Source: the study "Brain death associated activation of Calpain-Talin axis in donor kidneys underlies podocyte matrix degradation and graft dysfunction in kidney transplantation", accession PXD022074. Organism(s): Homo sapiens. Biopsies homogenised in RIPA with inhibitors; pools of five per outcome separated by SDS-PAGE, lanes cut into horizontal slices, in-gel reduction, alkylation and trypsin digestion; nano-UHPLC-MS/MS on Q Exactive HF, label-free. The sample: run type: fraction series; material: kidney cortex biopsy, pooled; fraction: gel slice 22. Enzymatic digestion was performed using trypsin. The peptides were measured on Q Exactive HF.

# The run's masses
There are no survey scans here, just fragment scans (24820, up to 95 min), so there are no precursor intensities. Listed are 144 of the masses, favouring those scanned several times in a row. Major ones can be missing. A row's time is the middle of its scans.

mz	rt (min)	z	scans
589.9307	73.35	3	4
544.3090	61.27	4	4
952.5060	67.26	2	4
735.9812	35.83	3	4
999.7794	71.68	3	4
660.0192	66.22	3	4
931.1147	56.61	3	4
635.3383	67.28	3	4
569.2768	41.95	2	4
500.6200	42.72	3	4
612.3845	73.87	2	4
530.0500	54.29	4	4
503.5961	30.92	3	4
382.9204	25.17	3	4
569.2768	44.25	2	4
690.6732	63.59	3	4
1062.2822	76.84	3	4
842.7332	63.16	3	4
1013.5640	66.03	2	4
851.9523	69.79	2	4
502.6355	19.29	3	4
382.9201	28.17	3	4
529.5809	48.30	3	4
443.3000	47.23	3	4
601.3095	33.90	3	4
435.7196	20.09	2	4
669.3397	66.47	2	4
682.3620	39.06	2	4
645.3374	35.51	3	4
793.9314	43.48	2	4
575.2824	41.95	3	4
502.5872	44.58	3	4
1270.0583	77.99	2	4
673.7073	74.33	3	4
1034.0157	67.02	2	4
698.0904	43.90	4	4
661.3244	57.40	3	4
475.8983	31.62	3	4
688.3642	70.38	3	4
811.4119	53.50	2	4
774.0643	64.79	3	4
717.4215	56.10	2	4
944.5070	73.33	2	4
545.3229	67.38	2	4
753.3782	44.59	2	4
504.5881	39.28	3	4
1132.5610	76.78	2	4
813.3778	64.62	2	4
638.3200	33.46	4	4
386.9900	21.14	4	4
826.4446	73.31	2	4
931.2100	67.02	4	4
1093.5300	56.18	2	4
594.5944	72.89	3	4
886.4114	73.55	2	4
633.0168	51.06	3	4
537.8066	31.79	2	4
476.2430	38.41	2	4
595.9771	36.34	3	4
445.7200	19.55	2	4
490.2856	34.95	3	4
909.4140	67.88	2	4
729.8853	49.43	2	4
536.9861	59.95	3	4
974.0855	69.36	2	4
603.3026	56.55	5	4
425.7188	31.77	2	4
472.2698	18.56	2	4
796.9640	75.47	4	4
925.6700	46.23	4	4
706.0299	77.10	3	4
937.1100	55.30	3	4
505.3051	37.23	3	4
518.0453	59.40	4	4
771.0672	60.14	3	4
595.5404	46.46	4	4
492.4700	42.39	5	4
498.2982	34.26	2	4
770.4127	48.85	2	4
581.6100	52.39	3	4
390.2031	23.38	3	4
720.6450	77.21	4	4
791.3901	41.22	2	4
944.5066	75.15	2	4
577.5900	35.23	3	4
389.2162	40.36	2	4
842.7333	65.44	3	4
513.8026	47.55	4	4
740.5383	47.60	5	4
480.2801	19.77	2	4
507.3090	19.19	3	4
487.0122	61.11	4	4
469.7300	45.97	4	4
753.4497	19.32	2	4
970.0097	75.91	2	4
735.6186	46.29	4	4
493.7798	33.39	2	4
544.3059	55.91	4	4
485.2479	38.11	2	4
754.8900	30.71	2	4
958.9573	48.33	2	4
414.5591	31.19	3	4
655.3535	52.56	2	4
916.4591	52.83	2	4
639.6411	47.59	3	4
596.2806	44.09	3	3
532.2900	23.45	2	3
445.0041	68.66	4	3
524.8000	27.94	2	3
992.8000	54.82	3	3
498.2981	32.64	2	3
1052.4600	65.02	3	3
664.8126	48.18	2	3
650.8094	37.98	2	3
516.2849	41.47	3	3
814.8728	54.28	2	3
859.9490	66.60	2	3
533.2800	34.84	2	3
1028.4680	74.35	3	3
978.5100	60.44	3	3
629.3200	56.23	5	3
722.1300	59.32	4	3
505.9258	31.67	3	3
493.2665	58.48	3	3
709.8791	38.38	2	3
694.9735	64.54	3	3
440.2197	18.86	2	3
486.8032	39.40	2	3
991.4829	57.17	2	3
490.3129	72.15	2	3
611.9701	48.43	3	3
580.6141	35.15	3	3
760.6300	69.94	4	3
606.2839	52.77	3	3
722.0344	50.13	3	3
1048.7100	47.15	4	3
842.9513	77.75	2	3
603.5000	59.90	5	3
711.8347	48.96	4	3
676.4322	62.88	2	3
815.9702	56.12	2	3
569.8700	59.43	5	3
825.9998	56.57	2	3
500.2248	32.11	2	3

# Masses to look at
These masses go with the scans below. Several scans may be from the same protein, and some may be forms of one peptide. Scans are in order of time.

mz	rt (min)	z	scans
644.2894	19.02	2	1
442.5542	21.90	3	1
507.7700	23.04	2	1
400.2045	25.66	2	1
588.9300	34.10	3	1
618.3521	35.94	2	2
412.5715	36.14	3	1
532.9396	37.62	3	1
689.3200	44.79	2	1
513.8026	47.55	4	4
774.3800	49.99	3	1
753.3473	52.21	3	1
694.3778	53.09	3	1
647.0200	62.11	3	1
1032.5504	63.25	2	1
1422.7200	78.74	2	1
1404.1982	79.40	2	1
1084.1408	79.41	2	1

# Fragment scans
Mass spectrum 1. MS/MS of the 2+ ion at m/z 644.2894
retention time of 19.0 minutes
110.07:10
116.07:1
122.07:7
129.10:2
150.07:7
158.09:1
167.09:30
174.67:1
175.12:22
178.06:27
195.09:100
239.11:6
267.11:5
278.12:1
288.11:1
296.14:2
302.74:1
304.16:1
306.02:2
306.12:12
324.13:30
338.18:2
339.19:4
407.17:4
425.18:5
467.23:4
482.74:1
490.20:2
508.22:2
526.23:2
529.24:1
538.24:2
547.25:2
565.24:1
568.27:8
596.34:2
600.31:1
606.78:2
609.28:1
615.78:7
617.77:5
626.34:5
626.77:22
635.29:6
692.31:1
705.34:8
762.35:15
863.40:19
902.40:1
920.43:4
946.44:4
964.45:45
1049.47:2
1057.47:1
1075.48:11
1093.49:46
Interpreted peaks: y1 +R = 175.12, y2 +E = 304.16, y3 +Y = 467.23, y4 +T = 568.27, y5 +H = 705.34, y6 +G = 762.35, y7 +T = 863.40, y8 +T = 964.45, y9 +E = 1093.49, y9^2 = 547.25, y10^2 +H = 615.78, b2 +GH = 195.09, b3 +E = 324.13, b4 +T = 425.18, b5 +T = 526.23, y1-NH3 = 158.09, y8-H2O = 946.44, y9-H2O = 1075.48, y9-H2O^2 = 538.24, y10-H2O^2 = 606.78, b3-H2O = 306.12, b4-H2O = 407.17, b5-H2O = 508.22, b6-H2O = 565.24, a2 = 167.09, a3 = 296.14, prec-H2O^2 = 635.29, int HT = 239.11, int HE = 267.11, imm. H = 110.07
Top candidate: GHETTGHTYER (99%)
From: Uncharacterized protein C11orf52 (C11orf52, Q96A22)

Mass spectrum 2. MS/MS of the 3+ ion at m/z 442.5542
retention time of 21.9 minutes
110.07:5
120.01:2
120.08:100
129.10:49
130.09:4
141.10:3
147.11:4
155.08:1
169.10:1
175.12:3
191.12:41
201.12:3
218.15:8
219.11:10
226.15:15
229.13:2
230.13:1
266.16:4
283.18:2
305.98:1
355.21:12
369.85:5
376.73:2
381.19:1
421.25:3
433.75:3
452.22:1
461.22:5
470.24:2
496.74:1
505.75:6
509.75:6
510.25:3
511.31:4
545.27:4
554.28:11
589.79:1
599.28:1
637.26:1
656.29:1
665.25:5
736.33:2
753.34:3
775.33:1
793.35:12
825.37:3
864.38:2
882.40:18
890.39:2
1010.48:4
Interpreted peaks: y2 +KA = 218.15, y3 +H = 355.21, y4 +D = 470.24, y5 +E = 599.28, y7 +PE = 825.37, y8 +G = 882.40, y9^2 +K = 505.75, y10^2 +P = 554.28, y10^3 = 369.85, y11^2 +A = 589.79, b2 +FA = 219.11, y2-NH3 = 201.12, y4-H2O = 452.22, y8-H2O = 864.38, y9-H2O^2 = 496.74, y10-H2O^2 = 545.27, a2 = 191.12, int AP-CO = 141.10, int GP = 155.08, int AP = 169.10, int PK = 226.15, int HK = 266.16, int PKG = 283.18, int DHK = 381.19, int PEEDHK = 736.33, imm. H = 110.07, imm. F = 120.08
Top candidate: FAPKGPEEDHKA (99%)
From: Ubiquinol-cytochrome c reductase complex assembly factor 2 (UQCC2, Q9BRT2)

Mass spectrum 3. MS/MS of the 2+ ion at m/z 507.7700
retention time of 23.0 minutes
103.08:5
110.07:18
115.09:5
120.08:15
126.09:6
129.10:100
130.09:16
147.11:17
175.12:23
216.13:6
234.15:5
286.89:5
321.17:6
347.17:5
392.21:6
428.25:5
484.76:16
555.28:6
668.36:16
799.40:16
Interpreted peaks: y1 +K = 147.11, y2 +S = 234.15, y3 +S = 321.17, y4 +A = 392.21, y5 +Y = 555.28, y6 +I = 668.36, y7 +M = 799.40, b2 +SK = 216.13, b3 +M = 347.17, y1-H2O = 129.10, y1-NH3 = 130.09
Top candidate: SKMIYASSK (99%)
From: Cofilin-1 (CFL1, P23528) (or a close relative)

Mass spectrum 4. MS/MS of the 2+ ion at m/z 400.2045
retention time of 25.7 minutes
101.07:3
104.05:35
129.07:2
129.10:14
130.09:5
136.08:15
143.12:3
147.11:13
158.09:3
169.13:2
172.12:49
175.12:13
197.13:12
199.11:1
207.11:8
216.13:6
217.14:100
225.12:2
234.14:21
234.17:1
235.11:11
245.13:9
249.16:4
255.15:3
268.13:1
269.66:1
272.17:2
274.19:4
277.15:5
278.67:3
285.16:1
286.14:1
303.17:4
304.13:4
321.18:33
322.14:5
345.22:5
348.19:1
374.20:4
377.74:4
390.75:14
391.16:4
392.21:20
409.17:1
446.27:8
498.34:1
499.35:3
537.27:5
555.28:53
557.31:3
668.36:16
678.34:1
Relative to scan 3, this peptide measures about 215.13 Da lighter. Recurring here: that scan's y1, y2, y3, y4, y5 and y6.
Interpreted peaks: y1 +K = 147.11, y2 +S = 234.14, y3 +S = 321.18, y4 +A = 392.21, y5 +Y = 555.28, y6 +I = 668.36, b2 +MI = 245.13, y1-H2O = 129.10, y1-NH3 = 130.09, y2-H2O = 216.13, y3-H2O = 303.17, y4-H2O = 374.20, y5-H2O = 537.27, a2 = 217.14, int YA-CO = 207.11, int YA = 235.11, int IY-CO = 249.16, int IY = 277.15, int YAS-H2O = 304.13, int YAS = 322.14, int IYA = 348.19, int YASS = 409.17, imm. M = 104.05, imm. Y = 136.08
Top candidate: MIYASSK (99%)
From: Cofilin-1 (CFL1, P23528) (or a close relative)

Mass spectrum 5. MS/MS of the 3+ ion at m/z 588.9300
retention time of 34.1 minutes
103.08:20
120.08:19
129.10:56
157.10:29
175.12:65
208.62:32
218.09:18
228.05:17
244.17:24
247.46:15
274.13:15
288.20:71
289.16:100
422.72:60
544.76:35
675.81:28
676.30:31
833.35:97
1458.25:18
Interpreted peaks: y1 +R = 175.12, y2 +N = 289.16, y7^2 = 422.72, y9^2 +ED = 544.76, y11^2 +FD = 675.81, y14^2 +GEE = 833.35, b2 +VG = 157.10, a2 = 129.10, imm. F = 120.08, y11^2 13C = 676.30
Top candidate: VGEEFDEDNRGLDNR (99%)
From: Retinoid-binding protein 7 (RBP7, Q96R05)

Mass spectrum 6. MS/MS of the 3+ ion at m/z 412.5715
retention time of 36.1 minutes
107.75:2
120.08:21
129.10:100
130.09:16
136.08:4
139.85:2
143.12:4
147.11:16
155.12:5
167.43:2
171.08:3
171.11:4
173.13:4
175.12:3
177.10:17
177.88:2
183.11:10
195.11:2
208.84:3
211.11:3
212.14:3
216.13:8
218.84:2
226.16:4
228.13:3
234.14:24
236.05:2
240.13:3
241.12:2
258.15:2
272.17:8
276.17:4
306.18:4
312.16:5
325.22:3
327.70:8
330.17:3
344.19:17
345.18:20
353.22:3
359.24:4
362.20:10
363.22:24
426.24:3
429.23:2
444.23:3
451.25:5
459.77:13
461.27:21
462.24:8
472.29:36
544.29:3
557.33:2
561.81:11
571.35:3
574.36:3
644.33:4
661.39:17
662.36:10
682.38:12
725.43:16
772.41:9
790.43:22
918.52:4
Interpreted peaks: y1 +K = 147.11, y2 +S = 234.14, y3 +Q = 362.20, y4 +V = 461.27, y5 +L = 574.36, y6 +S = 661.39, y7 +E = 790.43, y8 +K = 918.52, y8^2 = 459.77, y10^2 +GF = 561.81, b2 +LG = 171.11, b6 = 662.36, y1-H2O = 129.10, y1-NH3 = 130.09, y2-H2O = 216.13, y3-H2O = 344.19, y3-NH3 = 345.18, y5-NH3 = 557.33, y7-H2O = 772.41, y8-NH3^2 = 451.25, a2 = 143.12, int VQ = 228.13, int KE-H2O = 240.13, int KE = 258.15, int FK = 276.17, int ESL-H2O = 312.16, int ESL = 330.17, int ESLV = 429.23, int GFKE = 462.24, imm. F = 120.08
Top candidate: LGFKESLVQSK (99%)
From: Protein FAM210B, mitochondrial (FAM210B, Q96KR6)

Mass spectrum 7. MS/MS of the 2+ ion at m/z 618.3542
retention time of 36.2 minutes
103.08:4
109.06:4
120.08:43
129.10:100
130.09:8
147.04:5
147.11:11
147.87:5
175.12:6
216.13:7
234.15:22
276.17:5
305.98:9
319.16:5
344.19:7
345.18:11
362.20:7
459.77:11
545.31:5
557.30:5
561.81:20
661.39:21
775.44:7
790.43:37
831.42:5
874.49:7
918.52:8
The same neutral mass as scan 6, at another charge and at about the same time. The peaks in common include that scan's y1, y2, y3, y6, y7, y8, y8^2 and y10^2.
Interpreted peaks: y1 +K = 147.11, y2 +S = 234.15, y3 +Q = 362.20, y6 +SLV = 661.39, y7 +E = 790.43, y8 +K = 918.52, y8^2 = 459.77, y10^2 +GF = 561.81, b7 = 775.44, y1-H2O = 129.10, y1-NH3 = 130.09, y2-H2O = 216.13, y3-H2O = 344.19, y3-NH3 = 345.18, int FK = 276.17, imm. F = 120.08
Top candidate: LGFKESLVQSK (99%)
From: Protein FAM210B, mitochondrial (FAM210B, Q96KR6)

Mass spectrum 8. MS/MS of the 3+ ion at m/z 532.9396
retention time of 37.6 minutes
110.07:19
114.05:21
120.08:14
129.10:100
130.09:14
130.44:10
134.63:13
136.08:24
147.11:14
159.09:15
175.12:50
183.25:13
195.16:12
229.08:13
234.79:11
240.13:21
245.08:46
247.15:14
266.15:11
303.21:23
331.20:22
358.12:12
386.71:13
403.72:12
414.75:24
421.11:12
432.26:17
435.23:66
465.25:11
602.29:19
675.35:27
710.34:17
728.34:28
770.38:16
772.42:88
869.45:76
Interpreted peaks: y1 +R = 175.12, y2 +K = 303.21, y3 +E = 432.26, y5 +GW = 675.35, y6 +P = 772.42, y6^2 = 386.71, y7 +P = 869.45, y7^2 = 435.23, b1 +(+42.01)-A = 114.05, b2 +D = 229.08, b3 +E = 358.12, b6 +EKL = 728.34, b6-H2O = 710.34, int DE = 245.08, imm. W = 159.09
Top candidate: (+42.01)-ADEEKLPPGWEKR (99%)
From: Peptidyl-prolyl cis-trans isomerase NIMA-interacting 1 (PIN1, Q13526) (or a close relative)

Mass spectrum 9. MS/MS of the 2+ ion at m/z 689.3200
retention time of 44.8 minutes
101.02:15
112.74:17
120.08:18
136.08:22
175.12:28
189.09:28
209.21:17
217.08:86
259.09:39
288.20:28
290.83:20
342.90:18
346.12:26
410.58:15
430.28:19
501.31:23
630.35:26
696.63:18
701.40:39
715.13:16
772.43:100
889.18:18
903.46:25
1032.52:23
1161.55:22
Interpreted peaks: y1 +R = 175.12, y2 +L = 288.20, y4 +AA = 430.28, y5 +A = 501.31, y6 +E = 630.35, y7 +A = 701.40, y8 +A = 772.43, y9 +M = 903.46, y10 +E = 1032.52, y11 +E = 1161.55, b2 +SE = 217.08, b3 +E = 346.12, a2 = 189.09, int EE = 259.09
Top candidate: SEEEMAAEAAALR (99%)
From: Bis(5'-adenosyl)-triphosphatase (FHIT, P49789)

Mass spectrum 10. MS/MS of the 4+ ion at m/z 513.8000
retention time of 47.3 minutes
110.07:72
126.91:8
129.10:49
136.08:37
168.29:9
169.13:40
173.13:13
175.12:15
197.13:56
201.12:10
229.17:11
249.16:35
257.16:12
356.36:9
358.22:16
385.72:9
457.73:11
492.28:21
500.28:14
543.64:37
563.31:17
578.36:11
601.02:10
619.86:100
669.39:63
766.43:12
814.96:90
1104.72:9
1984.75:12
Interpreted peaks: y1 +R = 175.12, y4 +PVE = 500.28, y6^3 +LR = 257.16, y9^2 +VC(+57.02)P = 563.31, y10^2 +L = 619.86, y11^2 +V = 669.39, y12^3 +H = 492.28, y13^2 +G = 766.43, y14^2 +P = 814.96, y14^3 = 543.64, b6 = 578.36, b7^2 +H = 358.22, int PV-CO = 169.13, int PV = 197.13, imm. H = 110.07
Top candidate: KPVVPGHVLVC(+57.02)PLRPVER (90%)
From: Bis(5'-adenosyl)-triphosphatase (FHIT, P49789)

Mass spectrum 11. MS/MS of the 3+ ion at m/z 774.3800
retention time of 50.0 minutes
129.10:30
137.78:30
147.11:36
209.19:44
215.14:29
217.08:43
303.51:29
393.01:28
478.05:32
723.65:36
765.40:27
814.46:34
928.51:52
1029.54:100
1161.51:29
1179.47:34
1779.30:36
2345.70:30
Interpreted peaks: y1 +K = 147.11, y7 = 814.46, y9 +GG = 928.51, y10 +T = 1029.54, b2 +TD = 217.08, b10 = 1179.47, y1-H2O = 129.10, int IT = 215.14
Top candidate: TDSEC(+57.02)KEISEITGGPINETLK (90%)
From: Malonyl-CoA decarboxylase, mitochondrial (MLYCD, O95822)

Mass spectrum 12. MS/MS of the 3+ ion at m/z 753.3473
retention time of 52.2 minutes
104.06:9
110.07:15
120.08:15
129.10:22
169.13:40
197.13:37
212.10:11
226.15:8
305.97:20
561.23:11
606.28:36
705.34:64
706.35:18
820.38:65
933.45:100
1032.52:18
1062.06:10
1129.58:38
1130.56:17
Interpreted peaks: y4 = 606.28, y5 +V = 705.34, y6 +D = 820.38, y7 +L = 933.45, y8 +V = 1032.52, y9 +P = 1129.58, b2 +NP = 212.10, int PV-CO = 169.13, int PV = 197.13, imm. M = 104.06, imm. H = 110.07
Top candidate: NPDSHGYDKDPVLDVWNMR (90%)
From: NADH dehydrogenase [ubiquinone] 1 beta subcomplex subunit 11, mitochondrial (NDUFB11, Q9NX14)

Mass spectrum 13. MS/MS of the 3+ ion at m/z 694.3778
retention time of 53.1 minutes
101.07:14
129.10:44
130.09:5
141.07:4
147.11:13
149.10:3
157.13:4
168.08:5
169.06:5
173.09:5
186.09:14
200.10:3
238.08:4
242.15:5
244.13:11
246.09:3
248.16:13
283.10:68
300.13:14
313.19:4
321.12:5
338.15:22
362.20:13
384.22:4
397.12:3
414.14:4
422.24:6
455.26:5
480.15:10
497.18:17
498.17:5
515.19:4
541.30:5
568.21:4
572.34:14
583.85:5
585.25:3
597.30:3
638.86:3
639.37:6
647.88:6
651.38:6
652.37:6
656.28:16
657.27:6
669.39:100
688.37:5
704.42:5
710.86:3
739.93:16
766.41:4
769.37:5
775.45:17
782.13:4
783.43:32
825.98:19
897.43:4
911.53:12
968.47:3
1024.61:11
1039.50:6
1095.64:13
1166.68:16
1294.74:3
Interpreted peaks: y1 +K = 147.11, y2 +T = 248.16, y3 +N = 362.20, y5 +PI = 572.34, y6 +P = 669.39, y7 +N = 783.43, y8 +K = 911.53, y9 +L = 1024.61, y10 +A = 1095.64, y11 +A = 1166.68, y11^2 = 583.85, y12 +Q = 1294.74, y12^2 = 647.88, y13^2 +L = 704.42, y14^2 +A = 739.93, y15^2 +A = 775.45, y16^2 +T = 825.98, b2 +QG = 186.09, b3 +N = 300.13, y1-H2O = 129.10, y1-NH3 = 130.09, y3-NH3^2 = 173.09, y6-H2O = 651.38, y6-NH3 = 652.37, y7-NH3 = 766.41, y12-H2O^2 = 638.86, y12-NH3^2 = 639.37, b2-H2O = 168.08, b2-NH3 = 169.06, b3-NH3 = 283.10, b4-NH3 = 414.14, b5-NH3 = 515.19, b6-H2O = 585.25, b7-H2O = 656.28, b7-NH3 = 657.27, b8-H2O = 769.37, b9-H2O = 897.43, b10-H2O = 968.47, b11-H2O = 1039.50, a1 = 101.07, prec-H2O^3 = 688.37, int QA = 200.10, int LQ = 242.15, int TAA = 244.13, int NM = 246.09, int ALQ = 313.19, int AALQ = 384.22, int NPPI = 422.24
Top candidate: QGNMTAALQAALKNPPINTK (99%)
From: Actin-related protein 2/3 complex subunit 5 (ARPC5, O15511)

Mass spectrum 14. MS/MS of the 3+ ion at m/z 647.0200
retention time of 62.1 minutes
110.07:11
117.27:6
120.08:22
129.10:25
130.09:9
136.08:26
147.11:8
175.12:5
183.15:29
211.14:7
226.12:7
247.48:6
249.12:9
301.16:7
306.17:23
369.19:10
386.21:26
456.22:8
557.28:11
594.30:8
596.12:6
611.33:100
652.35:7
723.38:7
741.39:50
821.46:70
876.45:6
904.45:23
Interpreted peaks: y1 +R = 175.12, y3 +PN = 386.21, y5 +PQ = 611.33, y5^2 = 306.17, y7 +PL = 821.46, b3 +(+42.01)-IYH = 456.22, b4 +T = 557.28, b6 +IA = 741.39, b7 +Y = 904.45, y3-NH3 = 369.19, y5-NH3 = 594.30, b2-H2O = 301.16, b5-H2O = 652.35, b6-H2O = 723.38, int PL-CO = 183.15, int PL = 211.14, int PQ = 226.12, imm. H = 110.07, imm. Y = 136.08
Top candidate: (+42.01)-IYHTIAYLTPLPQPNR (90%)
From: Microsomal glutathione S-transferase 1 (MGST1, P10620)

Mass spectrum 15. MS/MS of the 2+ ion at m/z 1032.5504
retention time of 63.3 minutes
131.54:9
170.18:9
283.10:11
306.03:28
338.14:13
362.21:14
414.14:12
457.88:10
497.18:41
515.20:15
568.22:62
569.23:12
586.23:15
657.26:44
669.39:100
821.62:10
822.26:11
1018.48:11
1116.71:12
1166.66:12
Relative to scan 13, the neutral mass is about 17.03 Da lighter. Recurring here: that scan's y3 and y6. Moved by the same mass: that scan's b3 to 283.10.
Interpreted peaks: y3 +NTK = 362.21, y6 +PPI = 669.39, b3 +(-17.03)-QGN = 283.10, b4 +M = 414.14, b5 +T = 515.20, b6 +A = 586.23, b7 +A = 657.26, b5-H2O = 497.18, b6-H2O = 568.22
Top candidate: (-17.03)-QGNMTAALQAALKNPPINTK (90%)
From: Actin-related protein 2/3 complex subunit 5 (ARPC5, O15511)

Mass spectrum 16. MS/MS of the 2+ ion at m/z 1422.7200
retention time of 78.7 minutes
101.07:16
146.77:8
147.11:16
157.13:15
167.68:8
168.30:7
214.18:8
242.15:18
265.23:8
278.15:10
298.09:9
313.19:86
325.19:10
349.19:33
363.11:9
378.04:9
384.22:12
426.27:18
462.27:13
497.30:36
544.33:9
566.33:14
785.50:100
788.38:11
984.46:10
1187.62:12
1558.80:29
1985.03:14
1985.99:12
Interpreted peaks: y1 +K = 147.11, y2 +M = 278.15, y3 +A = 349.19, y4 +I = 462.27, y7 +PLL = 785.50, y11 = 1187.62, y14 +ELE = 1558.80, y18 = 1985.03, b3 +ALQ = 313.19, b4 +I = 426.27, b5 +A = 497.30, b7 +MC(+57.02) = 788.38, a2 = 157.13, int LQ = 242.15, int AMC(+57.02) = 363.11, imm. Q = 101.07
Top candidate: ALQIAMC(+57.02)APVMVELEGETDPLLIAMK via the M+1 peak (90%)
From: DNA-directed RNA polymerases I, II, and III subunit RPABC2 (POLR2F, P61218)

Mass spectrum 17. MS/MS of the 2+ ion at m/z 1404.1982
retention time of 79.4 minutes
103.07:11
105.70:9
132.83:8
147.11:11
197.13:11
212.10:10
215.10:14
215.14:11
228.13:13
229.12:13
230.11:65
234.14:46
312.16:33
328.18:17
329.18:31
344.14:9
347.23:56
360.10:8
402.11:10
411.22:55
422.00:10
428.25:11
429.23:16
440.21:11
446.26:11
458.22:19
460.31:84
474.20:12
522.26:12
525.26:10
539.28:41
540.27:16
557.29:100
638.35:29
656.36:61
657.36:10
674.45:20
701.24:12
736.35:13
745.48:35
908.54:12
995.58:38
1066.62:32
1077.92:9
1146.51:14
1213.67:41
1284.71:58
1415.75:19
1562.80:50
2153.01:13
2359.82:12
Interpreted peaks: y1 +K = 147.11, y2 +S = 234.14, y3 +L = 347.23, y4 +I = 460.31, y6 +TI = 674.45, y7 +A = 745.48, y8 +Y = 908.54, y9 +S = 995.58, y10 +A = 1066.62, y11 +F = 1213.67, y12 +A = 1284.71, y13 +M = 1415.75, y14 +F = 1562.80, b2 +VD = 215.10, b3 +L = 328.18, b4 +T = 429.23, b5 +Q = 557.29, b6 +V = 656.36, b10 = 1146.51, b4-H2O = 411.22, b5-H2O = 539.28, b5-NH3 = 540.27, b6-H2O = 638.35, int LT-H2O = 197.13, int TQ-H2O = 212.10, int LT = 215.14, int QV = 228.13, int DL = 229.12, int TQ = 230.11, int TQV = 329.18, int DEV = 344.14, int DLTQ = 458.22, int QVMD = 474.20
Top candidate: VDLTQVMDDEVFMAFASYATIILSK (99%)
From: Microsomal glutathione S-transferase 1 (MGST1, P10620)

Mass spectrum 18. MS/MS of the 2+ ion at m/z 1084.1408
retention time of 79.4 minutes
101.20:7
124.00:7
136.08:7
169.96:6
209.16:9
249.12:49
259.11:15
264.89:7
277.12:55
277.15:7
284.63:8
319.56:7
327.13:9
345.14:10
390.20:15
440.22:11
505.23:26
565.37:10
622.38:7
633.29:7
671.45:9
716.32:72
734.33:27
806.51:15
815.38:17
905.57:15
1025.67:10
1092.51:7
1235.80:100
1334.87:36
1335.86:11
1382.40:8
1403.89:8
Interpreted peaks: y7 = 671.45, y10 +LLQ = 1025.67, y12 +PI = 1235.80, y13 +V = 1334.87, b2 +(+42.01)-AY = 277.12, b3 +L = 390.20, b4 +D = 505.23, b5 +Q = 633.29, b6 +T = 734.33, b2-H2O = 259.11, b6-H2O = 716.32, b7-H2O = 815.38, a2 = 249.12, int DQT-H2O = 327.13, int DQT = 345.14, int PILLQ = 565.37, imm. Y = 136.08
Top candidate: (+42.01)-AYLDQTVVPILLQGLAVLAK (40%); or another sequence or form (60%)
From: Protein dpy-30 homolog (DPY30, Q9C005), if the peptide is right

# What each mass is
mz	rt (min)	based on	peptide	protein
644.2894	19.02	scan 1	GHETTGHTYER	C11orf52
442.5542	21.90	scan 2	FAPKGPEEDHKA	UQCC2
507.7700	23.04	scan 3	SKMIYASSK	CFL1 (or a close relative)
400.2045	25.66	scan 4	MIYASSK	CFL1 (or a close relative)
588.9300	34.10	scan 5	VGEEFDEDNRGLDNR	RBP7
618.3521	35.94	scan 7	LGFKESLVQSK	FAM210B
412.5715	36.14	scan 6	LGFKESLVQSK	FAM210B
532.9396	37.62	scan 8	(+42.01)-ADEEKLPPGWEKR	PIN1 (or a close relative)
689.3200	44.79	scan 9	SEEEMAAEAAALR	FHIT
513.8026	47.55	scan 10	KPVVPGHVLVC(+57.02)PLRPVER	FHIT
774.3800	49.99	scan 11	TDSEC(+57.02)KEISEITGGPINETLK	MLYCD
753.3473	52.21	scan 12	NPDSHGYDKDPVLDVWNMR	NDUFB11
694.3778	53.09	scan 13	QGNMTAALQAALKNPPINTK	ARPC5
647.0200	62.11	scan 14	(+42.01)-IYHTIAYLTPLPQPNR	MGST1
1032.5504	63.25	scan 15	(-17.03)-QGNMTAALQAALKNPPINTK	ARPC5
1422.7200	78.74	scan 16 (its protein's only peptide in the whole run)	ALQIAMC(+57.02)APVMVELEGETDPLLIAMK via the M+1 peak	POLR2F (rests on one peptide)
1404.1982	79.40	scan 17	VDLTQVMDDEVFMAFASYATIILSK	MGST1
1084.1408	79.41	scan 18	(+42.01)-AYLDQTVVPILLQGLAVLAK (only a guess)	DPY30, if the peptide is right

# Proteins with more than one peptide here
- Scans 3 and 4: 2 peptides of Cofilin-1 (CFL1, P23528). These scans cover residues 113-121 of its 166 residues. Each could also come from a close relative.
- Scans 9 and 10: 2 peptides of Bis(5'-adenosyl)-triphosphatase (FHIT, P49789). These scans cover residues 29-46 and 131-143 of its 147 residues.
- Scans 14 and 17: 2 peptides of Microsomal glutathione S-transferase 1 (MGST1, P10620). These scans cover residues 2-26 and 115-130 of its 155 residues.